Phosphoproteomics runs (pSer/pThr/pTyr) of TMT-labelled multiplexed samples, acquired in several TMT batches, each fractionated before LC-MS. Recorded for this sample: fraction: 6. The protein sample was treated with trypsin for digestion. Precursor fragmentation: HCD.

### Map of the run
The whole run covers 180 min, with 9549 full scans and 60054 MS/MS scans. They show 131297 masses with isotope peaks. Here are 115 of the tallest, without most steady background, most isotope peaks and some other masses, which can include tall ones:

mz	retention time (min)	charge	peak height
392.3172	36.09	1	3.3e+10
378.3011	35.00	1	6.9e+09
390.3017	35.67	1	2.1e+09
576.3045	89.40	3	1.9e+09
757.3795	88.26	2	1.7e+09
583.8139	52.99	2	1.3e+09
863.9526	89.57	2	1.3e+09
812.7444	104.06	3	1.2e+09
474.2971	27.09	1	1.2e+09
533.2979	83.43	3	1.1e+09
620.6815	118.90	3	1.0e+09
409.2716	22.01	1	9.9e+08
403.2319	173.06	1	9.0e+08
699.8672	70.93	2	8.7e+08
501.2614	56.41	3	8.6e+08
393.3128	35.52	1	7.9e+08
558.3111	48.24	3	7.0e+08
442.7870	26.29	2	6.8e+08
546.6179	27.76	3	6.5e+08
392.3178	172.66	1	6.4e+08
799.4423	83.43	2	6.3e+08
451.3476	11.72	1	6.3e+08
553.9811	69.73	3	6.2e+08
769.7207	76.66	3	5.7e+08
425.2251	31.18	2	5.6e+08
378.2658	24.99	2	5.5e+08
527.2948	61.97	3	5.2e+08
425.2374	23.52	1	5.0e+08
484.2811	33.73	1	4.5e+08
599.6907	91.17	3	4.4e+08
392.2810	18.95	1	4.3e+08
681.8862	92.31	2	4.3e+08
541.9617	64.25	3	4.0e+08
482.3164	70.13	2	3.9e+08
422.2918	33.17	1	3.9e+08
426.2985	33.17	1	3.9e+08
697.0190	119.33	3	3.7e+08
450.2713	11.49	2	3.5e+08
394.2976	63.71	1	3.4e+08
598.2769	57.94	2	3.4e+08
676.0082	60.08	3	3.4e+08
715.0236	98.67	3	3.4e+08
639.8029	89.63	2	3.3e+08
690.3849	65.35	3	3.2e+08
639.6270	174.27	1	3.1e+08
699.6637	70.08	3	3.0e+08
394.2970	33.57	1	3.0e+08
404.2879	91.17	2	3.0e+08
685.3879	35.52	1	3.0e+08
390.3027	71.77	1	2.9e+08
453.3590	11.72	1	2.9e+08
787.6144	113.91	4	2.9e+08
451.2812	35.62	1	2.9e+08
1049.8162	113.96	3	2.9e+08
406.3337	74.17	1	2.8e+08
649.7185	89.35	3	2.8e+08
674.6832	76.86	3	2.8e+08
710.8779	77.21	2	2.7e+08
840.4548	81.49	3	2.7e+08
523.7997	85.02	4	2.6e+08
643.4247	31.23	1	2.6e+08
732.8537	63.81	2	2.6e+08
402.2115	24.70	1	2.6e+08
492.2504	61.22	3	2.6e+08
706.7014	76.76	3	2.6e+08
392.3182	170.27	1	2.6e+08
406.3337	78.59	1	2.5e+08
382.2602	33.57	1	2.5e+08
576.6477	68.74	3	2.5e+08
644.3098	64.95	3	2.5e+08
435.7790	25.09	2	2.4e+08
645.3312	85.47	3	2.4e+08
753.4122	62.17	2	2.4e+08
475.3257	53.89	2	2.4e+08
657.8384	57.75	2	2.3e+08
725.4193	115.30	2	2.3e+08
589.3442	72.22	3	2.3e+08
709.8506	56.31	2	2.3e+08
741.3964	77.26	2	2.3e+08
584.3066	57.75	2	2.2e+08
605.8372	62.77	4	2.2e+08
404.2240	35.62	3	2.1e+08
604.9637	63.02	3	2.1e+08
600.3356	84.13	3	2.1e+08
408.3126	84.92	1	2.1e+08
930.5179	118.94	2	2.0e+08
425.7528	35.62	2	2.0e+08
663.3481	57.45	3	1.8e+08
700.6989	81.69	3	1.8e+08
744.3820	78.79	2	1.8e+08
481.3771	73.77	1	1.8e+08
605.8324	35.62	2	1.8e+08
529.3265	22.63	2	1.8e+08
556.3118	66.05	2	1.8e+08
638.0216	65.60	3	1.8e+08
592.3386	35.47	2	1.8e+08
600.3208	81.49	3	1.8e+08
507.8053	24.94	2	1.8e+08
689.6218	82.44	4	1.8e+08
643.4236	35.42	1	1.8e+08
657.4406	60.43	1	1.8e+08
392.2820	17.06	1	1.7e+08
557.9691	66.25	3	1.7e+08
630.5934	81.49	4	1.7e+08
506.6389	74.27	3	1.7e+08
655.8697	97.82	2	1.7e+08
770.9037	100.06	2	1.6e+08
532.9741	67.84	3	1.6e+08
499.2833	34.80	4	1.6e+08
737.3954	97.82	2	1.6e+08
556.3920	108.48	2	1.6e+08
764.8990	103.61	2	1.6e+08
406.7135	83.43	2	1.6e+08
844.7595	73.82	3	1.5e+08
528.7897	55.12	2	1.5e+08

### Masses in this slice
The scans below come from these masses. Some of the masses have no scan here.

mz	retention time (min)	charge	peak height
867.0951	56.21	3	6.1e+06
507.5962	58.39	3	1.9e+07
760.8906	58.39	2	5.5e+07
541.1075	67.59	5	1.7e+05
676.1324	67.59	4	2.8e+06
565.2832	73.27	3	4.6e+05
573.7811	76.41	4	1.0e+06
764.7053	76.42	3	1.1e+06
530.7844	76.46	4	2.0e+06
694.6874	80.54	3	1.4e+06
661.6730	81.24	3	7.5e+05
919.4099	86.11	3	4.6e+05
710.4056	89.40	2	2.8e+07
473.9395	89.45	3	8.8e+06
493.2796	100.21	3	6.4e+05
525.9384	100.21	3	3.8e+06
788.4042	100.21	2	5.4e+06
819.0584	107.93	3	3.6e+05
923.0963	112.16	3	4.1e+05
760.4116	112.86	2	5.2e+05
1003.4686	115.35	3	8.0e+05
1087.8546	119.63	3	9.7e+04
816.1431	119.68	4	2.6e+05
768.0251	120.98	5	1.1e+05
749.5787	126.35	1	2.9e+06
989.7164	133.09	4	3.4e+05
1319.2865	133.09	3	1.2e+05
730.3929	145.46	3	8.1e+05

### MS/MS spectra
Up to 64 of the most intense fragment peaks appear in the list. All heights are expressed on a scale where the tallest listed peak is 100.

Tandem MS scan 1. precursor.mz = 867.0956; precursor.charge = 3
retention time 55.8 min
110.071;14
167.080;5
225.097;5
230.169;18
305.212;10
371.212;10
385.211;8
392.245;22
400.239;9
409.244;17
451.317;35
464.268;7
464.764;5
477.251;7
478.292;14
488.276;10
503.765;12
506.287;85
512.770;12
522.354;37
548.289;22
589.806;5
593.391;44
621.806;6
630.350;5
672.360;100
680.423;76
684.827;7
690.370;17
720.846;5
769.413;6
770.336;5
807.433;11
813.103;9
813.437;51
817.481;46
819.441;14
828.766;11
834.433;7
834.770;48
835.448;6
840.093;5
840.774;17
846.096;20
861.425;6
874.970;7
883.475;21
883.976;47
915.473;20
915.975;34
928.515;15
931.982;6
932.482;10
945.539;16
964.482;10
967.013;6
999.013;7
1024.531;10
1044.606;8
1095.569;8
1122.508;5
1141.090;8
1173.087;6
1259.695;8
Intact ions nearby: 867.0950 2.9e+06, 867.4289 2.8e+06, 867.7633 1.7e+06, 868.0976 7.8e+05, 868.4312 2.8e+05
Identified fragments: 110.07 -> imm. H | 225.10 -> int HS | 305.21 -> whole tag | 392.25 -> b1 | 400.24 -> y5-H2O++ | 409.24 -> y5++ | 451.32 -> y1 | 464.27 -> y6-H2O++ | 464.76 -> y6-NH3++ | 478.29 -> a2 | 488.28 -> b2-H2O | 506.29 -> b2 | 522.35 -> y2 | 593.39 -> y3 | 630.35 -> y10++ | 672.36 -> b4-H3PO4 | 680.42 -> y4 | 769.41 -> b5-H3PO4 | 770.34 -> b4 | 817.48 -> y5 | 834.43 -> prec-H3PO4+++ | 861.43 -> prec-NH3+++ | 883.48 -> y16-CH4SO++ | 915.47 -> y16++ | 915.98 -> y16++ 13C | 928.52 -> y6-NH3 | 945.54 -> y6 | 1024.53 -> b8-H3PO4 | 1044.61 -> y7 | 1095.57 -> b9-H3PO4 | 1122.51 -> b8 | 1259.70 -> y10
Best candidate: (tmtpro)-SNPS(ph)PPSAAM(ox)GSAVQHSAAK(tmtpro) (0.98)

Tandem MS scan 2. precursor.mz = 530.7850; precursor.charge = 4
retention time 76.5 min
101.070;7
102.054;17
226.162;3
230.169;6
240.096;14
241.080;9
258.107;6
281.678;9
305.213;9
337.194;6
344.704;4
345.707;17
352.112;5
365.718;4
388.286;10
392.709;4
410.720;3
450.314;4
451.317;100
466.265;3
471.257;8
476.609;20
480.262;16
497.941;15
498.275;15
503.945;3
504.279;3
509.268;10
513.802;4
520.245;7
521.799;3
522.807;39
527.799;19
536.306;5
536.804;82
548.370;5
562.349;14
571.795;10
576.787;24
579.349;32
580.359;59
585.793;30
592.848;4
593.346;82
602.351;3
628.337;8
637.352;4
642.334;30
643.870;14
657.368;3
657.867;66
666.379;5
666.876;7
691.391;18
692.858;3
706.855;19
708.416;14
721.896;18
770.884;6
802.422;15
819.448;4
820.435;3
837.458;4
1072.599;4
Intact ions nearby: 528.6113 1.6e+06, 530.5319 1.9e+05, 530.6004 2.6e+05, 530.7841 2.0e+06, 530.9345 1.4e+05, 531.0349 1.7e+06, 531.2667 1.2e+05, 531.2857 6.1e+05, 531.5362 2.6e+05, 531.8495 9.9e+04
Identified fragments: 101.07 -> imm. Q | 102.05 -> imm. E | 226.16 -> y1++ | 240.10 -> int EQ-H2O | 258.11 -> int EQ | 281.68 -> y2-H2O++ | 305.21 -> whole tag | 344.70 -> b4-H3PO4++ | 345.71 -> y3-H2O++ | 410.72 -> y4-NH3++ | 451.32 -> y1 | 480.26 -> b7-H3PO4++ | 520.25 -> b7-H2O++ | 536.80 -> b8-H3PO4++ | 562.35 -> y2-H2O | 576.79 -> b8-H2O++ | 580.36 -> y2 | 585.79 -> b8++ | 593.35 -> b9-H3PO4++ | 642.33 -> b9++ | 657.87 -> b10-H3PO4++ | 691.39 -> y3-NH3 | 706.86 -> b10++ | 708.42 -> y3 | 721.90 -> b11-H3PO4++ | 770.88 -> b11++ | 819.45 -> y4-H2O | 820.44 -> y4-NH3 | 837.46 -> y4 | 1072.60 -> b8-H3PO4
Best candidate: (tmtpro)-S(ph)ASRPSSLIEQEK(tmtpro) (0.75); or (tmtpro)-SAS(ph)RPSSLIEQEK(tmtpro) (0.15)

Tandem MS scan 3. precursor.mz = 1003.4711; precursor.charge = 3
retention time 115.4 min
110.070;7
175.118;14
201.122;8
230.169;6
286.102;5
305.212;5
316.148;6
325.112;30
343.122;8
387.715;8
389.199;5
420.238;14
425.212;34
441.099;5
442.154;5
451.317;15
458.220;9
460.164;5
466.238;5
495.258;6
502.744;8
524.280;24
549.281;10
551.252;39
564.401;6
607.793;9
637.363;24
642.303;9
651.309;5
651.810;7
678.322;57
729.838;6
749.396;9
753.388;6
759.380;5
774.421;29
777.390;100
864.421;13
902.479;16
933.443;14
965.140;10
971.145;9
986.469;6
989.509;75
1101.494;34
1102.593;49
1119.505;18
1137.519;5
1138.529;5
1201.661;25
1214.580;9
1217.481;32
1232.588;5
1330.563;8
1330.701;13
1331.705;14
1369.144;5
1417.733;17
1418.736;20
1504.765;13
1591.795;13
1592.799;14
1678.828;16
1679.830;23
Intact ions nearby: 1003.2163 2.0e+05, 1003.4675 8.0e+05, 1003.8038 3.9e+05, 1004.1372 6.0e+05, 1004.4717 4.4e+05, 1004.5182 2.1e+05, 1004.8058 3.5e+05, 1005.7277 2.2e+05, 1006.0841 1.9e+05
Identified fragments: 110.07 -> imm. H | 175.12 -> y1 | 201.12 -> int IS | 305.21 -> whole tag | 316.15 -> int EVS | 387.72 -> y6++ | 420.24 -> b1 | 425.21 -> y3 | 441.10 -> int SS(ph)AD | 466.24 -> int ISQH | 495.26 -> y8++ | 524.28 -> y4 | 549.28 -> b2 | 637.36 -> y5 | 678.32 -> b3 | 749.40 -> a4 | 759.38 -> b4-H2O | 774.42 -> y6 | 777.39 -> b4 | 864.42 -> b5 | 902.48 -> y7 | 933.44 -> b6-H3PO4 | 989.51 -> y8 | 1102.59 -> y9 | 1119.51 -> b8-H3PO4 | 1201.66 -> y10 | 1217.48 -> b8 | 1232.59 -> b9-H3PO4 | 1330.56 -> b9 | 1330.70 -> y11 | 1331.71 -> y11 13C | 1417.73 -> y12 | 1418.74 -> y12 13C | 1504.77 -> y13 | 1591.80 -> y14 | 1592.80 -> y14 13C | 1678.83 -> y15 | 1679.83 -> y15 13C
Best candidate: (tmtpro)-DEEVSS(ph)ADISSSSEVISQHLVSYR (0.98)

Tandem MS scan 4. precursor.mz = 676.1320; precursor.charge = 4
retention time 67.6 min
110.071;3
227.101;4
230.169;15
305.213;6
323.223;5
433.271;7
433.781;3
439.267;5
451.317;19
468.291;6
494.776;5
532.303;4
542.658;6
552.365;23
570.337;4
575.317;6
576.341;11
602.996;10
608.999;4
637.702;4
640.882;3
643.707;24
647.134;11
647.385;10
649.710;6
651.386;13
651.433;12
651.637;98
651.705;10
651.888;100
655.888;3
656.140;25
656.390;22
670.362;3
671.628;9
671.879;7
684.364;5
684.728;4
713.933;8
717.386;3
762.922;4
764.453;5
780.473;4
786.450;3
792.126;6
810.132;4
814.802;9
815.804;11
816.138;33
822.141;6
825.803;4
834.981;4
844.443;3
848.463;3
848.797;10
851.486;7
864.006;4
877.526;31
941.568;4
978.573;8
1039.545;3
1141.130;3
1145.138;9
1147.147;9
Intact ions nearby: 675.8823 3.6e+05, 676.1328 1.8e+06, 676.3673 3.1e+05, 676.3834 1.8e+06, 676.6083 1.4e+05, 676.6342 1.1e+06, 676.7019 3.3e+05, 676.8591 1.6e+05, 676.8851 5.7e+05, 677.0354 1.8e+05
Identified fragments: 305.21 -> whole tag | 433.78 -> b2++ | 439.27 -> y5++ | 451.32 -> y1 | 468.29 -> b3-H3PO4++ | 532.30 -> b5+++ | 552.37 -> y2 | 575.32 -> b6+++ | 609.00 -> b7+++ | 651.43 -> y3 | 651.64 -> prec-H3PO4++++ | 651.89 -> prec-H3PO4++++ 13C | 671.63 -> prec-H2O++++ | 671.88 -> prec-NH3++++ | 684.36 -> b9+++ | 717.39 -> b10+++ | 780.47 -> y4 | 834.98 -> y9++ | 864.01 -> b7-H3PO4++ | 877.53 -> y5 | 978.57 -> y6
Best candidate: (tmtpro)-K(tmtpro)ES(ph)K(tmtpro)EETPEVTK(tmtpro) (0.98)

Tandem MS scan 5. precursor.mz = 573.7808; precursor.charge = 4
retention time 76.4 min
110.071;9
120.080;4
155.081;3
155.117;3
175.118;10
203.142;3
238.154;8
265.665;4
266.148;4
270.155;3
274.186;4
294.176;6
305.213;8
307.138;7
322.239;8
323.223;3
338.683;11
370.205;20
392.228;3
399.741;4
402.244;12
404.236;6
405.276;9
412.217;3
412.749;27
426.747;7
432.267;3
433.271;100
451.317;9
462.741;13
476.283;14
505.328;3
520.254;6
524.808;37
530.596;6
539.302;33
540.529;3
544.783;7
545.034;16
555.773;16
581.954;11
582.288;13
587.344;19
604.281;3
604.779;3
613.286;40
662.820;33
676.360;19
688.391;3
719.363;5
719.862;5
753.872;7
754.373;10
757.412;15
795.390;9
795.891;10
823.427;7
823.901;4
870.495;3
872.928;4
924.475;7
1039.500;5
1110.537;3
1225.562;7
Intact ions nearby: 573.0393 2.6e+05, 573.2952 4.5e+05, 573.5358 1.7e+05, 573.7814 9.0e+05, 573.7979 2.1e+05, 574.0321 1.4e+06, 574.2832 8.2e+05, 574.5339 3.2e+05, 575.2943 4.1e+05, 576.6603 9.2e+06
Identified fragments: 110.07 -> imm. H | 120.08 -> imm. F | 155.08 -> int PG | 175.12 -> y1 | 270.16 -> y4++ | 274.19 -> y2 | 305.21 -> whole tag | 338.68 -> y5++ | 402.24 -> y3 | 405.28 -> a1 | 412.22 -> y6++ | 433.27 -> b1 | 462.74 -> y7++ | 520.25 -> y8++ | 539.30 -> y4 | 555.77 -> y9++ | 587.34 -> b3 | 604.28 -> y10-H2O++ | 604.78 -> y10-NH3++ | 613.29 -> y10++ | 662.82 -> y11++ | 676.36 -> y5 | 688.39 -> b4 | 719.36 -> y12++ | 719.86 -> y12++ 13C | 753.87 -> y13-H3PO4++ | 754.37 -> y13-H3PO4++ 13C | 757.41 -> b5-H3PO4 | 823.43 -> y6 | 870.50 -> b6-H3PO4 | 924.48 -> y7 | 1039.50 -> y8 | 1110.54 -> y9 | 1225.56 -> y10
Best candidate: (tmtpro)-QPGTS(ph)LVDADTFHHQVR (0.98)

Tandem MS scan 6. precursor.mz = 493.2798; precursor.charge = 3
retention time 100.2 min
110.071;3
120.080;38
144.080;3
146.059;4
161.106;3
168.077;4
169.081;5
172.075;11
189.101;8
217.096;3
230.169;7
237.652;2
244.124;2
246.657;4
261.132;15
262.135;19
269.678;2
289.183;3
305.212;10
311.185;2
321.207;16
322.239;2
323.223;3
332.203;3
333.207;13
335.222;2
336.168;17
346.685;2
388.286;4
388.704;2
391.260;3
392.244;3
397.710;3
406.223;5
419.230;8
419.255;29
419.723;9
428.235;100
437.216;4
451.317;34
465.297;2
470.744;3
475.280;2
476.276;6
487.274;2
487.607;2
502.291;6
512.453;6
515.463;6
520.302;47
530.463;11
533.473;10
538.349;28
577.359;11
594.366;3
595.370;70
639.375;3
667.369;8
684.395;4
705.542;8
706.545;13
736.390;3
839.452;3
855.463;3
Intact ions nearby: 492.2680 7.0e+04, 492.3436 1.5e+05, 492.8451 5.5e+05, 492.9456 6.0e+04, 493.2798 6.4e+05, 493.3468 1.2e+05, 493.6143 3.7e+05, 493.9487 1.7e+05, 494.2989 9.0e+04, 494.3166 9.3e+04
Identified fragments: 120.08 -> imm. F | 189.10 -> int FS(-h2o)-CO | 217.10 -> int FS(-h2o) | 269.68 -> y2++ | 289.18 -> y3-H2O++ | 305.21 -> whole tag | 391.26 -> a1 | 419.26 -> b1 | 451.32 -> y1 | 487.27 -> prec-H2O+++ | 487.61 -> prec-NH3+++ | 502.29 -> b2-H2O | 520.30 -> b2 | 538.35 -> y2 | 577.36 -> y3-H2O | 595.37 -> y3 | 639.38 -> a3 | 667.37 -> b3 | 736.39 -> b4
Best candidate: (tmtpro)-NTFS(-h2o)FGSK(tmtpro) (0.85)

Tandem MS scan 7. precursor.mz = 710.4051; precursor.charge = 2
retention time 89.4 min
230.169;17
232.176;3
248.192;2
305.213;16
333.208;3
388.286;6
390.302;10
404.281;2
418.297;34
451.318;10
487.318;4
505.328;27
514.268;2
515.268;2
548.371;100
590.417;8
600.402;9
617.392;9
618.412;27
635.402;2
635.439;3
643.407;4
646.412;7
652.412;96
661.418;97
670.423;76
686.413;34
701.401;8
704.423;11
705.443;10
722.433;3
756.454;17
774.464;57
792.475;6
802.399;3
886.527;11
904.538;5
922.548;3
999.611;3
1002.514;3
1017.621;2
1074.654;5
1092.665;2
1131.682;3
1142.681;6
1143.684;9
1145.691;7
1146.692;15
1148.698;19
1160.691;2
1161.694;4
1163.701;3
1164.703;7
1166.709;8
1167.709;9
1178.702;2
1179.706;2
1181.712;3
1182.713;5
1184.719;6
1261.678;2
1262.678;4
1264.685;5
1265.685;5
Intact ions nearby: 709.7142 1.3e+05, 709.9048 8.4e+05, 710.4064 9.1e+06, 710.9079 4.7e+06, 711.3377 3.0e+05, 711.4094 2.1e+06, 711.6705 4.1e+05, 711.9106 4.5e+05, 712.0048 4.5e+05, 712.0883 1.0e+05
Identified fragments: 305.21 -> whole tag | 390.30 -> a1 | 418.30 -> b1 | 451.32 -> y1 | 487.32 -> b2-H2O | 505.33 -> b2 | 548.37 -> y2 | 590.42 -> a3 | 600.40 -> b3-H2O | 617.39 -> y3-H3PO4 | 618.41 -> b3 | 661.42 -> prec-H3PO4++ | 701.40 -> prec-H2O++ | 704.42 -> y4-H3PO4 | 705.44 -> b4 | 774.46 -> b5-H3PO4 | 802.40 -> y4 | 904.54 -> y6-H3PO4 | 1002.51 -> y6
Best candidate: (tmtpro)-LSISS(ph)PK(tmtpro) (0.95)

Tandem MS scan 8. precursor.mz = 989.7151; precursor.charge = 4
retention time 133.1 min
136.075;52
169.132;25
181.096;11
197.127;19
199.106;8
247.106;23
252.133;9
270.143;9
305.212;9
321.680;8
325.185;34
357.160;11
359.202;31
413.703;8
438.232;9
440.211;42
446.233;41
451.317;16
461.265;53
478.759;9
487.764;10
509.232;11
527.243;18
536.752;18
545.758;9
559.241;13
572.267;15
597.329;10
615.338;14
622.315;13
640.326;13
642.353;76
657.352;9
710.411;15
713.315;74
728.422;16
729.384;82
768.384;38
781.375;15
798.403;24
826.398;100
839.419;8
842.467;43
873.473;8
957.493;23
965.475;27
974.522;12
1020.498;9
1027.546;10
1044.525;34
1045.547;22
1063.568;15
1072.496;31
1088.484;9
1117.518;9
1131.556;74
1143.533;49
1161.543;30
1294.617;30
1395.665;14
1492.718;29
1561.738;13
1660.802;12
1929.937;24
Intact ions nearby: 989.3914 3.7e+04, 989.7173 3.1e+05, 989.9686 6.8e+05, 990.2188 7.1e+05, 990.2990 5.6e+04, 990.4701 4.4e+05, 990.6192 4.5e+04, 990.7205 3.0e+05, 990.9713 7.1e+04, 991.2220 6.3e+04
Identified fragments: 136.08 -> imm. Y | 169.13 -> int PV-CO | 181.10 -> int PT-H2O | 197.13 -> int PV | 199.11 -> int PT | 252.13 -> int TAP-H2O | 270.14 -> int TAP | 305.21 -> whole tag | 321.68 -> y6++ | 325.19 -> int PVQ | 359.20 -> y3 | 440.21 -> int PVQD | 446.23 -> y4 | 461.27 -> b2-H3PO4 | 527.24 -> int PVQDS | 559.24 -> b2 | 615.34 -> b4-H3PO4 | 640.33 -> int PVQDSL | 642.35 -> y6 | 713.32 -> b4 | 728.42 -> b5-H3PO4 | 729.38 -> y7 | 781.38 -> y15-H3PO4++ | 798.40 -> a5 | 826.40 -> b5 | 842.47 -> y8 | 957.49 -> y9 | 965.48 -> y19-H3PO4++ | 1044.53 -> y10 | 1063.57 -> b8-H3PO4 | 1072.50 -> b7-H2O | 1131.56 -> y11 | 1143.53 -> b8-H2O | 1161.54 -> b8 | 1294.62 -> y12 | 1395.67 -> y13 | 1492.72 -> y14 | 1561.74 -> y15-H3PO4 | 1660.80 -> y16-H3PO4 | 1929.94 -> y19-H3PO4
Best candidate: (tmtpro)-SS(ph)PGLYTAPVQDSLQPTAVS(ph)PTYSSDISPVSPSR (0.80); or (tmtpro)-S(ph)SPGLYTAPVQDSLQPTAVS(ph)PTYSSDISPVSPSR (0.15)

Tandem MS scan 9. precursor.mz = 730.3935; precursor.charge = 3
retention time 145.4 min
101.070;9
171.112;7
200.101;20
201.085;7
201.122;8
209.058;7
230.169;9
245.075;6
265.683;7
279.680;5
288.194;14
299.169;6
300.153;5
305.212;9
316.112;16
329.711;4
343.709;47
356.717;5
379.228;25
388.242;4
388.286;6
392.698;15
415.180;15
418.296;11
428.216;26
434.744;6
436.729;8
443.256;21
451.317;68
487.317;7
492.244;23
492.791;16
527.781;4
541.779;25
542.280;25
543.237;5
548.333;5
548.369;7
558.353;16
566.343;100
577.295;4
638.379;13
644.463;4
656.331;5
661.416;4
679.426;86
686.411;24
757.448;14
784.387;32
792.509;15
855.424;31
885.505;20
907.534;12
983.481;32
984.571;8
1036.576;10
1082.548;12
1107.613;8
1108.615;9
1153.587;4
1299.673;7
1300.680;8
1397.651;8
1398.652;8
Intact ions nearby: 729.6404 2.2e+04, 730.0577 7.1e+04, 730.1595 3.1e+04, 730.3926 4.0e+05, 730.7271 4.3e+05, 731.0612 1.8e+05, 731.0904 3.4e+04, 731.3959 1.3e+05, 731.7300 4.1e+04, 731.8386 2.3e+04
Identified fragments: 101.07 -> imm. Q | 171.11 -> int VA | 200.10 -> int AQ | 201.09 -> int AE | 245.08 -> int ED | 299.17 -> int AQV | 300.15 -> int VAE | 305.21 -> whole tag | 316.11 -> int AED | 388.24 -> y4-NH3++ | 415.18 -> int VAED | 418.30 -> b1 | 451.32 -> y1 | 487.32 -> b2-H3PO4 | 548.33 -> y2-H2O | 558.35 -> b3-H3PO4 | 566.34 -> y2 | 656.33 -> b3 | 661.42 -> y3-H2O | 679.43 -> y3 | 686.41 -> b4-H3PO4 | 757.45 -> b5-H3PO4 | 784.39 -> b4 | 792.51 -> y4 | 855.42 -> b5 | 885.51 -> b6-H3PO4 | 907.53 -> y5 | 983.48 -> b6 | 984.57 -> b7-H3PO4 | 1036.58 -> y6 | 1082.55 -> b7 | 1107.61 -> y7 | 1108.62 -> y7 13C | 1153.59 -> b8 | 1299.67 -> b10-H3PO4 | 1300.68 -> b10-H3PO4 13C | 1397.65 -> b10 | 1398.65 -> b10 13C
Best candidate: (tmtpro)-LS(ph)AQAQVAEDILDK(tmtpro) (0.98)

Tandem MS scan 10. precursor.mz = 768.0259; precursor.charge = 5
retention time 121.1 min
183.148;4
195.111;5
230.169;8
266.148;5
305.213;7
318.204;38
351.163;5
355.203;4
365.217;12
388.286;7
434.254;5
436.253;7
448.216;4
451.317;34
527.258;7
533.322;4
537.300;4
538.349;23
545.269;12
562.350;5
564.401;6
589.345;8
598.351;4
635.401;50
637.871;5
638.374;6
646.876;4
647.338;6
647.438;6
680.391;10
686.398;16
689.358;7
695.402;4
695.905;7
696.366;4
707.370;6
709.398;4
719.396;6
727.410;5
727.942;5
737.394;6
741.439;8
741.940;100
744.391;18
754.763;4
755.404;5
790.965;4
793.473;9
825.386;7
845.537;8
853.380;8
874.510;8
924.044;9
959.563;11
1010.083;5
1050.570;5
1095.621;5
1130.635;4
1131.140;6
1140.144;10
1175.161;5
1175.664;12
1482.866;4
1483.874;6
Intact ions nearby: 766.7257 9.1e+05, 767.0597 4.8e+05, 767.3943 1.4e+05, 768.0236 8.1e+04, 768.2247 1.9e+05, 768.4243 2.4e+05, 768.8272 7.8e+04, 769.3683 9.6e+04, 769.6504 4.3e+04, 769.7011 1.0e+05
Identified fragments: 195.11 -> int PP | 266.15 -> int PPA | 305.21 -> whole tag | 318.20 -> y3++ | 365.22 -> int PPAV | 434.25 -> b1 | 436.25 -> int PPAVA | 451.32 -> y1 | 533.32 -> b2 | 537.30 -> int PPAVAT | 538.35 -> y2 | 562.35 -> int EK(tmtpro) | 598.35 -> y9-H3PO4++ | 635.40 -> y3 | 646.88 -> y10-H3PO4++ | 647.34 -> y9++ | 680.39 -> b3 | 695.40 -> y11-H3PO4++ | 741.94 -> b7++ | 744.39 -> y11++ | 793.47 -> b4 | 845.54 -> y5 | 874.51 -> b10++ | 924.04 -> b11++ | 959.56 -> b12++ | 1010.08 -> b13++ | 1050.57 -> b6 | 1095.62 -> b15-NH3++ | 1130.64 -> b16-H2O++ | 1131.14 -> b16-NH3++ | 1175.16 -> b17++ | 1175.66 -> b17++ 13C | 1482.87 -> b7 | 1483.87 -> b7 13C
Best candidate: (tmtpro)-EVFLQEK(tmtpro)PPAVATSTAAPPPPSS(ph)PLPSK(tmtpro) (0.85); or (tmtpro)-EVFLQEK(tmtpro)PPAVATSTAAPPPPS(ph)SPLPSK(tmtpro) (0.10)

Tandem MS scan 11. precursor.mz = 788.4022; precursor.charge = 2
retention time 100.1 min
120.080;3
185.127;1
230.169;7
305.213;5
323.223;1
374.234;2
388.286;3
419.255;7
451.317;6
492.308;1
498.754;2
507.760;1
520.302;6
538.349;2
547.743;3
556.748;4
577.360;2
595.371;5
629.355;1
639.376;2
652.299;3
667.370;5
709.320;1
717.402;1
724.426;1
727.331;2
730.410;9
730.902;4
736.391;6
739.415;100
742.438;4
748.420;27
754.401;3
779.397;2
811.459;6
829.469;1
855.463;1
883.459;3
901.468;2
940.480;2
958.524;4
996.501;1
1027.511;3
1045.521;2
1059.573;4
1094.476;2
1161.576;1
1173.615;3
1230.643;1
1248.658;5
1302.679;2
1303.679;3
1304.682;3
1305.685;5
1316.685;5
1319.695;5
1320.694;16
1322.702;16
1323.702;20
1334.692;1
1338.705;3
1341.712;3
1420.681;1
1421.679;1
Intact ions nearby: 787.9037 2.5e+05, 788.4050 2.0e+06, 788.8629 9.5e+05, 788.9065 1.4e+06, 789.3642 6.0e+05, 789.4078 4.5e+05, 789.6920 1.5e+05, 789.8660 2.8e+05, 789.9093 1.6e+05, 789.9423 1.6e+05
Compared with scan 6, the neutral mass is about 97.97 Da heavier. Recurring here: that scan's b1, b2, b3, y1, y2 and y3.
Identified fragments: 120.08 -> imm. F | 305.21 -> whole tag | 419.26 -> b1 | 451.32 -> y1 | 492.31 -> a2 | 520.30 -> b2 | 538.35 -> y2 | 577.36 -> y3-H2O | 595.37 -> y3 | 639.38 -> a3 | 667.37 -> b3 | 724.43 -> y4-H2O | 736.39 -> b4-H3PO4 | 739.42 -> prec-H3PO4++ | 742.44 -> y4 | 779.40 -> prec-H2O++ | 811.46 -> y5-H3PO4 | 883.46 -> b5-H3PO4 | 940.48 -> b6-H3PO4 | 958.52 -> y6-H3PO4 | 1027.51 -> b7-H3PO4 | 1059.57 -> y7-H3PO4
Best candidate: (tmtpro)-NTFS(ph)FGSK(tmtpro) (0.99)

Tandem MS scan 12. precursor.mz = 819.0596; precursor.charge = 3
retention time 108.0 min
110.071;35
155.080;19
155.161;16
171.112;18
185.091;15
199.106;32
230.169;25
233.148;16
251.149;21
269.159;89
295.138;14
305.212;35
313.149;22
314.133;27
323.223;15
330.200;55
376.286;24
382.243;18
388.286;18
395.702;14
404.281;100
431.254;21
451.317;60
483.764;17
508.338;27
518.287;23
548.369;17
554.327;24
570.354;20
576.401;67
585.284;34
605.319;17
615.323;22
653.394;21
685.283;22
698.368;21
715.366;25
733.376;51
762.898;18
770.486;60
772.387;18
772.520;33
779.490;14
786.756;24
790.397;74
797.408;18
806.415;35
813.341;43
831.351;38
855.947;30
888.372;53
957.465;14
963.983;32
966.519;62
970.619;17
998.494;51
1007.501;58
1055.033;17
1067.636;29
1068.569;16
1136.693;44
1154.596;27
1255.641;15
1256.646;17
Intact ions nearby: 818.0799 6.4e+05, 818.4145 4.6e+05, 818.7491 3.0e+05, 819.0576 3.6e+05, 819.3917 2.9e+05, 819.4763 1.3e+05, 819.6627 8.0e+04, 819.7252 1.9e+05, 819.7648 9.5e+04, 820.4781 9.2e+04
Identified fragments: 110.07 -> imm. H | 251.15 -> y2-H2O | 269.16 -> y2 | 295.14 -> int PSQ-H2O | 305.21 -> whole tag | 313.15 -> int PSQ | 314.13 -> int PTD | 382.24 -> y3 | 431.25 -> b2-H3PO4 | 483.76 -> y9++ | 518.29 -> b3-H3PO4 | 554.33 -> y5 | 585.28 -> int PTDVTA | 605.32 -> b4-H3PO4 | 653.39 -> y6 | 685.28 -> b4-H2O | 733.38 -> b5-H3PO4 | 790.40 -> b6-H3PO4 | 813.34 -> b5-H2O | 831.35 -> b5 | 888.37 -> b6 | 966.52 -> y9 | 1154.60 -> y11 | 1255.64 -> y12 | 1256.65 -> y12 13C
Best candidate: (tmtpro)-GS(ph)SSQGPSQTSTPTDVTAIHL (0.80); or (tmtpro)-GSS(ph)SQGPSQTSTPTDVTAIHL (0.15)

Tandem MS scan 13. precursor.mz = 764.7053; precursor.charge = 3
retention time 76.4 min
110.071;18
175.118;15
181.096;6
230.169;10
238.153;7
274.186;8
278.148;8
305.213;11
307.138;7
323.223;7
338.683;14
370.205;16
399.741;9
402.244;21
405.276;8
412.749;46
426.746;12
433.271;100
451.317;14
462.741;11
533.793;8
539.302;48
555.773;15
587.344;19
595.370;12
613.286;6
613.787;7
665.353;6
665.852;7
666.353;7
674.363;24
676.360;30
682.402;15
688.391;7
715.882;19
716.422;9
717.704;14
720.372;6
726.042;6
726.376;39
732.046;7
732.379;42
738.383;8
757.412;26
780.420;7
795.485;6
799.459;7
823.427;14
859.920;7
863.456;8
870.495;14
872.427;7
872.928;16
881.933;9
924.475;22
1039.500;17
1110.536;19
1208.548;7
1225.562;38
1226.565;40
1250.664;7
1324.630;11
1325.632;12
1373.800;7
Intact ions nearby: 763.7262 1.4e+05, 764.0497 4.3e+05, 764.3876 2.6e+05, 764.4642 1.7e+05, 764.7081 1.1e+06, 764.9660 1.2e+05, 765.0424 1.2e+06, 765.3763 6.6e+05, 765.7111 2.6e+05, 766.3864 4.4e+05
The same neutral mass as scan 5, at another charge and at about the same time. Shared peaks include that scan's y6, y7, y7++, y8, y9, y9++, y10 and y10++.
Identified fragments: 110.07 -> imm. H | 175.12 -> y1 | 274.19 -> y2 | 305.21 -> whole tag | 338.68 -> y5++ | 402.24 -> y3 | 405.28 -> a1 | 433.27 -> b1 | 462.74 -> y7++ | 539.30 -> y4 | 555.77 -> y9++ | 587.34 -> b3 | 613.29 -> y10++ | 613.79 -> y10++ 13C | 676.36 -> y5 | 688.39 -> b4 | 732.05 -> prec-H3PO4+++ | 757.41 -> b5-H3PO4 | 823.43 -> y6 | 870.50 -> b6-H3PO4 | 924.48 -> y7 | 1039.50 -> y8 | 1110.54 -> y9 | 1208.55 -> y10-NH3 | 1225.56 -> y10 | 1226.57 -> y10 13C | 1324.63 -> y11 | 1325.63 -> y11 13C
Best candidate: (tmtpro)-QPGTS(ph)LVDADTFHHQVR (0.98)

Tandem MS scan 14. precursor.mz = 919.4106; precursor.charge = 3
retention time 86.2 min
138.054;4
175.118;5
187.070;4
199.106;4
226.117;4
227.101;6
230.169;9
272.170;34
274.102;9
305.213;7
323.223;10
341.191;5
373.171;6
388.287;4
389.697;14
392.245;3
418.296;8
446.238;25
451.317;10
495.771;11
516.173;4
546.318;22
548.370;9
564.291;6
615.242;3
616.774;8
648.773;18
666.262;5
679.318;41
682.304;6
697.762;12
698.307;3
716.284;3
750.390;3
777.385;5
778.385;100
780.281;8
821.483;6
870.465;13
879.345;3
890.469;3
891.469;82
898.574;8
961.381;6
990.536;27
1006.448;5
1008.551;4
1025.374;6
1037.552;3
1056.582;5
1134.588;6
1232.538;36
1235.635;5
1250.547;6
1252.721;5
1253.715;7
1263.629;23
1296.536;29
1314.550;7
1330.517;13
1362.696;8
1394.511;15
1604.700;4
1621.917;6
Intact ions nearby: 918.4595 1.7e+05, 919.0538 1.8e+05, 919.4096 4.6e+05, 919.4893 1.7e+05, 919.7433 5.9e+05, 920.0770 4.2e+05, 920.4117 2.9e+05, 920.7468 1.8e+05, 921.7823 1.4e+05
Identified fragments: 175.12 -> y1 | 187.07 -> int GE | 199.11 -> int PE-CO | 227.10 -> int PE | 272.17 -> y2 | 274.10 -> int SGE | 305.21 -> whole tag | 341.19 -> y3-H3PO4 | 373.17 -> int VSGE | 516.17 -> int PEC(cam)E | 564.29 -> b3 | 615.24 -> int PEC(cam)EV | 648.77 -> y11-H3PO4++ | 679.32 -> b4 | 682.30 -> y6-H3PO4 | 697.76 -> y11++ | 698.31 -> y12-H3PO4++ | 716.28 -> y6-CH4SO | 750.39 -> a5 | 778.39 -> b5 | 780.28 -> y6 | 879.35 -> y7 | 891.47 -> b6 | 990.54 -> b7 | 1134.59 -> b9 | 1235.64 -> a10 | 1263.63 -> b10 | 1296.54 -> y11-H3PO4 | 1330.52 -> y11-CH4SO | 1362.70 -> b11 | 1394.51 -> y11
Best candidate: (tmtpro)-GSDDVLVSGEVPEC(cam)EVGHM(ox)S(ph)PR (0.98)

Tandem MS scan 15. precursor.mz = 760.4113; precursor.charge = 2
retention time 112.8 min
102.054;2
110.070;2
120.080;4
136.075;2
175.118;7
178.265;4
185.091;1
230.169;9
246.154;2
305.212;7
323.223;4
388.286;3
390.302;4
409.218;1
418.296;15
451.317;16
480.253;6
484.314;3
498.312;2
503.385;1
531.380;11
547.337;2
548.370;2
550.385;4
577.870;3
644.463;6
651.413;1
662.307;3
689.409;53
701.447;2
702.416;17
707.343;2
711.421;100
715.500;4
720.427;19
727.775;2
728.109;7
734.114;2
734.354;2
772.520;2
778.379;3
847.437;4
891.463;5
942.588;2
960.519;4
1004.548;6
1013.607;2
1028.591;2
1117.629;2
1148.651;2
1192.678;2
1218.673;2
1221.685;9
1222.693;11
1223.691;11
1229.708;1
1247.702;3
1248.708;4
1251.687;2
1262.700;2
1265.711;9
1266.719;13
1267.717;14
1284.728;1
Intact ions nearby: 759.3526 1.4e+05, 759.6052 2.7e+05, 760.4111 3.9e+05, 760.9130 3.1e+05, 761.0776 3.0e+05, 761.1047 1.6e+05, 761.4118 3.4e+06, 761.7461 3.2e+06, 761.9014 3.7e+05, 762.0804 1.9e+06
Identified fragments: 136.08 -> imm. Y | 175.12 -> y1 | 246.15 -> y2 | 305.21 -> whole tag | 390.30 -> a1 | 409.22 -> y3 | 418.30 -> b1 | 480.25 -> y4 | 503.39 -> a2 | 531.38 -> b2 | 644.46 -> b3 | 707.34 -> y7-H3PO4 | 711.42 -> prec-H3PO4++ | 715.50 -> b4 | 772.52 -> b5 | 778.38 -> y8-H3PO4 | 891.46 -> y9-H3PO4 | 942.59 -> b7-H3PO4 | 1004.55 -> y10-H3PO4
Best candidate: (tmtpro)-LIIAGTS(ph)AYAR (0.70); or (tmtpro)-LIIAGT(ph)SAYAR (0.25)

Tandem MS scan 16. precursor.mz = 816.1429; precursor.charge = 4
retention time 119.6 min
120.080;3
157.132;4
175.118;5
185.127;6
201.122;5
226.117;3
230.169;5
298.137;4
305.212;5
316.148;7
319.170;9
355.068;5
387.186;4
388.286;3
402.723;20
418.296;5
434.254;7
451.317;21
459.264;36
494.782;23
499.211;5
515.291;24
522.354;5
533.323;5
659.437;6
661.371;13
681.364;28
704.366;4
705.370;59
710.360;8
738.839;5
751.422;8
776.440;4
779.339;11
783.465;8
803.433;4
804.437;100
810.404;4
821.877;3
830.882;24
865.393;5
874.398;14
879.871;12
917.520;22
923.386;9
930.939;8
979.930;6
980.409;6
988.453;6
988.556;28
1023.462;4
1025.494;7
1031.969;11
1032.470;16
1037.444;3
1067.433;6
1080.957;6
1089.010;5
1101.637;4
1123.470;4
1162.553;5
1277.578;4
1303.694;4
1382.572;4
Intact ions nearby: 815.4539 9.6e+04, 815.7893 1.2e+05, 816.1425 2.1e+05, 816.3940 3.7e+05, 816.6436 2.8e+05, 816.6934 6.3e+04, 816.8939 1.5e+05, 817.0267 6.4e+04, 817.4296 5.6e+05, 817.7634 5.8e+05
Identified fragments: 157.13 -> int IA-CO | 175.12 -> y1 | 185.13 -> int IA | 201.12 -> int LS | 298.14 -> int LSD-H2O | 305.21 -> whole tag | 316.15 -> int LSD | 319.17 -> y3 | 387.19 -> int ALSD | 434.25 -> b1 | 499.21 -> int PSGAAD | 515.29 -> y5 | 533.32 -> b2 | 681.36 -> y7-H3PO4 | 705.37 -> b4 | 738.84 -> y15-H3PO4++ | 776.44 -> a5 | 779.34 -> y7 | 804.44 -> b5 | 810.40 -> y8-H3PO4 | 830.88 -> y17-H3PO4++ | 874.40 -> y18-H3PO4++ | 879.87 -> y17++ | 917.52 -> b6 | 923.39 -> y18++ | 930.94 -> y19-H3PO4++ | 979.93 -> y19++ | 988.45 -> y20-H3PO4++ | 988.56 -> b7 | 1025.49 -> y10-H3PO4 | 1031.97 -> y21-H3PO4++ | 1032.47 -> y21-H3PO4++ 13C | 1037.44 -> y20++ | 1080.96 -> y21++ | 1101.64 -> b8 | 1123.47 -> y10 | 1162.55 -> y11-H3PO4 | 1277.58 -> y12-H3PO4 | 1303.69 -> b10
Best candidate: (tmtpro)-EVGDVIALSDISPSGAADHSQEPS(ph)PVGSR (0.95)

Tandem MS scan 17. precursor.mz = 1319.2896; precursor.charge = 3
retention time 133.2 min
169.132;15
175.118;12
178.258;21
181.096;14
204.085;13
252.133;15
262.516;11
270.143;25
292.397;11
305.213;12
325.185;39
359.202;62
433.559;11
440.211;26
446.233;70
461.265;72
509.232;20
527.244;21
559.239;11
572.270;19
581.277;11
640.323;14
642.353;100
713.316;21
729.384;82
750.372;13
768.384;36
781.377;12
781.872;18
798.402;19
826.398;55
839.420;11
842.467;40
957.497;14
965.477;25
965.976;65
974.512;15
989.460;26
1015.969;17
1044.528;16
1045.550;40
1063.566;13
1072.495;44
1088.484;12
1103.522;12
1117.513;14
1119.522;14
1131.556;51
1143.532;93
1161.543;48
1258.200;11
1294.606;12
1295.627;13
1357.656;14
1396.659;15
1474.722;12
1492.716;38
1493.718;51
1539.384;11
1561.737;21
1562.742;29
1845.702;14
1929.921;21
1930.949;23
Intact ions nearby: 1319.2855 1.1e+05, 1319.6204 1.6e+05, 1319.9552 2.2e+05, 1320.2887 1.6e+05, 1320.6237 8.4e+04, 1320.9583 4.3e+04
Identified fragments: 175.12 -> y1 | 252.13 -> int TAP-H2O | 270.14 -> int TAP | 305.21 -> whole tag | 325.19 -> int PVQ | 359.20 -> y3 | 440.21 -> int PVQD | 446.23 -> y4 | 461.27 -> b2-H3PO4 | 527.24 -> int PVQDS | 559.24 -> b2 | 640.32 -> int PVQDSL | 642.35 -> y6 | 713.32 -> b4 | 729.38 -> y7 | 781.38 -> y15-H3PO4++ | 781.87 -> y15-H3PO4++ 13C | 798.40 -> a5 | 826.40 -> b5 | 842.47 -> y8 | 957.50 -> y9 | 965.48 -> y19-H3PO4++ | 989.46 -> b6 | 1044.53 -> y10 | 1063.57 -> b8-H3PO4 | 1072.50 -> b7-H2O | 1131.56 -> y11 | 1143.53 -> b8-H2O | 1161.54 -> b8 | 1357.66 -> b10 | 1492.72 -> y14 | 1493.72 -> y14 13C | 1561.74 -> y15-H3PO4 | 1562.74 -> y15-H3PO4 13C
Best candidate: (tmtpro)-SS(ph)PGLYTAPVQDSLQPTAVS(ph)PTYSSDISPVSPSR (0.85); or (tmtpro)-S(ph)SPGLYTAPVQDSLQPTAVS(ph)PTYSSDISPVSPSR (0.10)

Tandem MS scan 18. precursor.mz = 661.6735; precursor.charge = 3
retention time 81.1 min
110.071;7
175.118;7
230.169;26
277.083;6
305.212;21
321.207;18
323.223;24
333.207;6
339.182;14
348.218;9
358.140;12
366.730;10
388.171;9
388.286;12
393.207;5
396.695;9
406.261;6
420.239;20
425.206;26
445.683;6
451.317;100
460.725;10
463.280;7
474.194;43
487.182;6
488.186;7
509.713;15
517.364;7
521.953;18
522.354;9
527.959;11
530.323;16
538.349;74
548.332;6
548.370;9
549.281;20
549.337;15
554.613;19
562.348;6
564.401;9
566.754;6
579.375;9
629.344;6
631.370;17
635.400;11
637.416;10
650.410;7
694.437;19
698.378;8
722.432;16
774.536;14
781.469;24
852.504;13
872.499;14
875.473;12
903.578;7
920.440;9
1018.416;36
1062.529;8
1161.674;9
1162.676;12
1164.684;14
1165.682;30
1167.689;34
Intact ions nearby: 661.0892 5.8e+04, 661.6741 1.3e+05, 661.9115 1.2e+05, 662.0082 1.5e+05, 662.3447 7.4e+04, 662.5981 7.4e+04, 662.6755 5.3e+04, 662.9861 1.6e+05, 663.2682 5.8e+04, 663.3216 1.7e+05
Identified fragments: 305.21 -> whole tag | 451.32 -> y1 | 530.32 -> b3-H3PO4 | 538.35 -> y2 | 637.42 -> y3 | 694.44 -> y4 | 781.47 -> y5 | 852.50 -> y6 | 920.44 -> b7-H3PO4 | 1018.42 -> b7
Best candidate: (tmtpro)-GS(ph)VM(ox)DGAIASGVSK(tmtpro) (0.90)

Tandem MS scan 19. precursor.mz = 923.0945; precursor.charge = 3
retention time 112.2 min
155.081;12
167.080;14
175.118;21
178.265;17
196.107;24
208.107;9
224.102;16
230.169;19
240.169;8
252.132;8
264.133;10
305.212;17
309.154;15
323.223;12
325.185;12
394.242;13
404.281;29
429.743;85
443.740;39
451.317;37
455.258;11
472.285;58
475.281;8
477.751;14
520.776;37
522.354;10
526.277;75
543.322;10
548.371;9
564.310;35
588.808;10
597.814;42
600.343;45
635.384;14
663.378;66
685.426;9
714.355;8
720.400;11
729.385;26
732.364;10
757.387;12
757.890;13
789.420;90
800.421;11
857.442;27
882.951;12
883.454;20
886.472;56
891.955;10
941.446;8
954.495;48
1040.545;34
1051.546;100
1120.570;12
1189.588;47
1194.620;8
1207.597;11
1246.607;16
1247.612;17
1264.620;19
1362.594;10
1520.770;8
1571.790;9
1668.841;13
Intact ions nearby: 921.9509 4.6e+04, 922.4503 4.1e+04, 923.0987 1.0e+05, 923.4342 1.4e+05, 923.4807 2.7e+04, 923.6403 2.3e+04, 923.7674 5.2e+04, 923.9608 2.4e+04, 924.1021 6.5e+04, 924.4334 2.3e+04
Identified fragments: 155.08 -> int PG | 175.12 -> y1 | 252.13 -> int PPG | 305.21 -> whole tag | 309.15 -> int PGPG | 325.19 -> int GPGL | 404.28 -> b1 | 455.26 -> y4-NH3 | 472.29 -> y4 | 477.75 -> y10++ | 526.28 -> y11++ | 543.32 -> y5 | 564.31 -> b2 | 600.34 -> y6 | 635.38 -> a3 | 663.38 -> b3 | 720.40 -> b4 | 729.39 -> y7 | 789.42 -> b5-H3PO4 | 800.42 -> y8 | 857.44 -> y9 | 886.47 -> b6-H3PO4 | 891.96 -> y20-H3PO4++ | 954.50 -> y10 | 1040.55 -> b8-H3PO4 | 1051.55 -> y11 | 1120.57 -> y12-H3PO4 | 1194.62 -> b10-H3PO4 | 1207.60 -> y13-H3PO4 | 1264.62 -> y14-H3PO4 | 1362.59 -> y14
Best candidate: (tmtpro)-VC(cam)VGS(ph)PPGPGLGSS(ph)PPGAEGAPSLR (0.90); or (tmtpro)-VC(cam)VGS(ph)PPGPGLGS(ph)SPPGAEGAPSLR (0.05)

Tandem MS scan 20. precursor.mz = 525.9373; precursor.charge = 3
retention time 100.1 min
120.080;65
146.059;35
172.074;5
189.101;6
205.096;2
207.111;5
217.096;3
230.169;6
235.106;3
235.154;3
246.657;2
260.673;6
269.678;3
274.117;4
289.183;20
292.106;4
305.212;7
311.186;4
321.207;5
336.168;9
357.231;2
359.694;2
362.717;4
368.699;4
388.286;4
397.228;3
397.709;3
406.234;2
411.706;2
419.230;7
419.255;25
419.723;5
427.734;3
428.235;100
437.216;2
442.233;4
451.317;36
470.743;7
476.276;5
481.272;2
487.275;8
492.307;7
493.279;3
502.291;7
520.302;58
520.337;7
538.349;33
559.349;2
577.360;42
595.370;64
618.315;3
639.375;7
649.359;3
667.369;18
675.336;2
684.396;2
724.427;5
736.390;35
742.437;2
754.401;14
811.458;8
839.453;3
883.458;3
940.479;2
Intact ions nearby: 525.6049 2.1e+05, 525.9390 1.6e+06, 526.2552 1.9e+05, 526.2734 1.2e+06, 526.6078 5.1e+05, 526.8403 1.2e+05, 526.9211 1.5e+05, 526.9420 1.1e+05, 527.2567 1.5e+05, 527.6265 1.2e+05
The same neutral mass as scan 11, at another charge and at about the same time. A modification may sit on another residue here, which would move the fragments between the two sites. Shared peaks include scan 11's b1, b2, b3 and y1.
Identified fragments: 120.08 -> imm. F | 205.10 -> int FG | 207.11 -> int FS-CO | 217.10 -> int FS-H2O | 235.11 -> int FS | 260.67 -> y2-H3PO4++ | 289.18 -> y3-H3PO4++ | 305.21 -> whole tag | 362.72 -> y4-H3PO4++ | 406.23 -> y5-H3PO4++ | 411.71 -> y4++ | 419.26 -> b1 | 451.32 -> y1 | 492.31 -> a2 | 493.28 -> prec-H3PO4+++ | 502.29 -> b2-H2O | 520.30 -> b2 | 520.34 -> y2-H3PO4 | 577.36 -> y3-H3PO4 | 618.32 -> y2 | 639.38 -> a3 | 649.36 -> b3-H2O | 667.37 -> b3 | 675.34 -> y3 | 724.43 -> y4-H3PO4 | 736.39 -> b4-H2O | 754.40 -> b4 | 811.46 -> y5-H3PO4 | 883.46 -> b5-H2O | 940.48 -> b6-H2O
Best candidate: (tmtpro)-NTFSFGS(ph)K(tmtpro) (0.60); or (tmtpro)-NTFS(ph)FGSK(tmtpro) (0.25)

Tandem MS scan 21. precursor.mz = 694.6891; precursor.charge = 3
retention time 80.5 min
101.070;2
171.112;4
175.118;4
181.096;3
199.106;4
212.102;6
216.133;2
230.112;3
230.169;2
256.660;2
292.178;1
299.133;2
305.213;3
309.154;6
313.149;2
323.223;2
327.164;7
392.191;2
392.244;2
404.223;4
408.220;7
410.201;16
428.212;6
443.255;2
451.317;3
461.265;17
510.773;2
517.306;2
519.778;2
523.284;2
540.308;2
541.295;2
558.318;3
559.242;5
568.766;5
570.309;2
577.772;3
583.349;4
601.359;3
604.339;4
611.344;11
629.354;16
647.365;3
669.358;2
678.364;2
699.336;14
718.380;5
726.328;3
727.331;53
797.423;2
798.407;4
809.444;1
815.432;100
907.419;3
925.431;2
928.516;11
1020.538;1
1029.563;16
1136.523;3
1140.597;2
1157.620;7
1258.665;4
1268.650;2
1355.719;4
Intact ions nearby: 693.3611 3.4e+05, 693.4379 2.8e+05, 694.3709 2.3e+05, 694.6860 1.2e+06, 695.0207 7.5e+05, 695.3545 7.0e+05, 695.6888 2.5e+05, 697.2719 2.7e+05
Identified fragments: 101.07 -> imm. Q | 171.11 -> int PT-CO | 175.12 -> y1 | 181.10 -> int PT-H2O | 199.11 -> int PT | 212.10 -> int PN | 230.11 -> int TQ | 299.13 -> int PNS | 305.21 -> whole tag | 309.15 -> int PTQ-H2O | 327.16 -> int PTQ | 392.24 -> b1 | 404.22 -> y3 | 408.22 -> y7++ | 428.21 -> int PTQT | 461.27 -> b2-H3PO4 | 517.31 -> y4 | 541.30 -> int PTQTL | 558.32 -> b3-H3PO4 | 559.24 -> b2 | 570.31 -> y10-H2O++ | 604.34 -> y5 | 629.35 -> b4-H3PO4 | 669.36 -> y12-H2O++ | 678.36 -> y12++ | 699.34 -> a4 | 718.38 -> y6 | 727.33 -> b4 | 797.42 -> y7-H2O | 798.41 -> y7-NH3 | 815.43 -> y7 | 907.42 -> b6-H2O | 925.43 -> b6 | 928.52 -> y8 | 1029.56 -> y9 | 1136.52 -> b8-H2O | 1140.60 -> y10-NH3 | 1157.62 -> y10 | 1258.67 -> y11 | 1355.72 -> y12
Best candidate: (tmtpro)-SS(ph)PAPTQTLPNSITQR (0.98)

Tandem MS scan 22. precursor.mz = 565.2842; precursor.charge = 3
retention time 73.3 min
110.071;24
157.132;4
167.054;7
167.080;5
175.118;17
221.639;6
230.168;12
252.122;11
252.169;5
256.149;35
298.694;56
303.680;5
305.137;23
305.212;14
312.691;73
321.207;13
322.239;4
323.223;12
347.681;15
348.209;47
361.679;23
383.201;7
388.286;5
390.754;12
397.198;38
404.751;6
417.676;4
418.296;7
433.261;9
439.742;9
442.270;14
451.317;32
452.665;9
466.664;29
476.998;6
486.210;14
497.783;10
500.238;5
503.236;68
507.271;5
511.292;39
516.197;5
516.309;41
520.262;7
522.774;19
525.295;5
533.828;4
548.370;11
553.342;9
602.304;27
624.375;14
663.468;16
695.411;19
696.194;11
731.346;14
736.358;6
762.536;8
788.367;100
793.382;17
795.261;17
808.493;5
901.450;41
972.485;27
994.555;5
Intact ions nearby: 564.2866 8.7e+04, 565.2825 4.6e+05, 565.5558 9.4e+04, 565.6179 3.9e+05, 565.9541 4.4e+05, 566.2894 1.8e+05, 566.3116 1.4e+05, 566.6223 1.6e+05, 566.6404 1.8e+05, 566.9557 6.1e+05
Identified fragments: 110.07 -> imm. H | 175.12 -> y1 | 221.64 -> b1++ | 252.12 -> y4++ | 256.15 -> b2-H3PO4++ | 305.14 -> b2++ | 305.21 -> whole tag | 312.69 -> b3-H3PO4++ | 348.21 -> b4-H3PO4++ | 361.68 -> b3++ | 397.20 -> b4++ | 404.75 -> b5-H3PO4++ | 433.26 -> b6-H3PO4++ | 442.27 -> b1 | 486.21 -> y4-NH3 | 497.78 -> b7-H3PO4++ | 503.24 -> y4 | 511.29 -> b2-H3PO4 | 602.30 -> y5 | 624.38 -> b3-H3PO4 | 695.41 -> b4-H3PO4 | 731.35 -> y6 | 788.37 -> y7 | 793.38 -> b4 | 808.49 -> b5-H3PO4 | 901.45 -> y8 | 972.49 -> y9 | 994.56 -> b7-H3PO4
Best candidate: (tmtpro)-HS(ph)IAIGEVPAC(cam)R (0.99)

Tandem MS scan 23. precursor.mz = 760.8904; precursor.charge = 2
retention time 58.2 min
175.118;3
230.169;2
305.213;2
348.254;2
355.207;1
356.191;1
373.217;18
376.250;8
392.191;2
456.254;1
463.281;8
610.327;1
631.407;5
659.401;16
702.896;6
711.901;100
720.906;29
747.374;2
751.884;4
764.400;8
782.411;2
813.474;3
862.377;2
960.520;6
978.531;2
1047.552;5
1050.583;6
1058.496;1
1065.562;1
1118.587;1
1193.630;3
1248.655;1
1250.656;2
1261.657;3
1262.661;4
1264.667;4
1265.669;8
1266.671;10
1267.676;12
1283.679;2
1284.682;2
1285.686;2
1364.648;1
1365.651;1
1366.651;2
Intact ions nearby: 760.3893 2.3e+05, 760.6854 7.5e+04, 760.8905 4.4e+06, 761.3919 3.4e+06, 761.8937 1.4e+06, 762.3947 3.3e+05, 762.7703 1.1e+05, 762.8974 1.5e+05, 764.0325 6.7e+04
Identified fragments: 175.12 -> y1 | 305.21 -> whole tag | 348.25 -> a1 | 355.21 -> y3-H2O | 356.19 -> y3-NH3 | 373.22 -> y3 | 376.25 -> b1 | 456.25 -> y4-H3PO4 | 463.28 -> b2 | 610.33 -> y6-H3PO4 | 631.41 -> a4 | 659.40 -> b4 | 711.90 -> prec-H3PO4++ | 751.88 -> prec-H2O++ | 764.40 -> y8-H3PO4 | 813.47 -> b6 | 862.38 -> y8 | 960.52 -> y10-H3PO4 | 1047.55 -> y11-H3PO4 | 1050.58 -> b9-H3PO4 | 1058.50 -> y10
Best candidate: (tmtpro)-ASPVPGPGT(ph)PTR (0.99)

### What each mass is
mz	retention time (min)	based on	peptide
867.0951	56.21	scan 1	(tmtpro)-SNPS(ph)PPSAAM(ox)GSAVQHSAAK(tmtpro)
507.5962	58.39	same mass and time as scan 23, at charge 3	(tmtpro)-ASPVPGPGT(ph)PTR
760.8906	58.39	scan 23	(tmtpro)-ASPVPGPGT(ph)PTR
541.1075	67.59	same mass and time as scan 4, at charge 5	(tmtpro)-K(tmtpro)ES(ph)K(tmtpro)EETPEVTK(tmtpro)
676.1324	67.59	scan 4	(tmtpro)-K(tmtpro)ES(ph)K(tmtpro)EETPEVTK(tmtpro)
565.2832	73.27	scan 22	(tmtpro)-HS(ph)IAIGEVPAC(cam)R
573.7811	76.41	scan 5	(tmtpro)-QPGTS(ph)LVDADTFHHQVR
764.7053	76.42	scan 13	(tmtpro)-QPGTS(ph)LVDADTFHHQVR
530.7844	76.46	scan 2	(tmtpro)-S(ph)ASRPSSLIEQEK(tmtpro) (site uncertain)
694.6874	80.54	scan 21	(tmtpro)-SS(ph)PAPTQTLPNSITQR
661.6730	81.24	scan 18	(tmtpro)-GS(ph)VM(ox)DGAIASGVSK(tmtpro)
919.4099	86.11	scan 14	(tmtpro)-GSDDVLVSGEVPEC(cam)EVGHM(ox)S(ph)PR
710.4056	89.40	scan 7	(tmtpro)-LSISS(ph)PK(tmtpro)
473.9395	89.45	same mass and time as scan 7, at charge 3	(tmtpro)-LSISS(ph)PK(tmtpro)
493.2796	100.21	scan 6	(tmtpro)-NTFS(-h2o)FGSK(tmtpro)
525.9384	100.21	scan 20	(tmtpro)-NTFSFGS(ph)K(tmtpro) (site uncertain)
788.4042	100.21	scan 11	(tmtpro)-NTFS(ph)FGSK(tmtpro)
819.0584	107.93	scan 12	(tmtpro)-GS(ph)SSQGPSQTSTPTDVTAIHL (site uncertain)
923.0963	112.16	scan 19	(tmtpro)-VC(cam)VGS(ph)PPGPGLGSS(ph)PPGAEGAPSLR (site uncertain)
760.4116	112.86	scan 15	(tmtpro)-LIIAGTS(ph)AYAR (site uncertain)
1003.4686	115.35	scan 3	(tmtpro)-DEEVSS(ph)ADISSSSEVISQHLVSYR
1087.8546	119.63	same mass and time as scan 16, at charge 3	(tmtpro)-EVGDVIALSDISPSGAADHSQEPS(ph)PVGSR
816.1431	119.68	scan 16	(tmtpro)-EVGDVIALSDISPSGAADHSQEPS(ph)PVGSR
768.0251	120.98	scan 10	(tmtpro)-EVFLQEK(tmtpro)PPAVATSTAAPPPPSS(ph)PLPSK(tmtpro) (site uncertain)
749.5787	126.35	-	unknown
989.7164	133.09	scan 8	(tmtpro)-SS(ph)PGLYTAPVQDSLQPTAVS(ph)PTYSSDISPVSPSR (site uncertain)
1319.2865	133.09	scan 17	(tmtpro)-SS(ph)PGLYTAPVQDSLQPTAVS(ph)PTYSSDISPVSPSR (site uncertain)
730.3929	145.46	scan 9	(tmtpro)-LS(ph)AQAQVAEDILDK(tmtpro)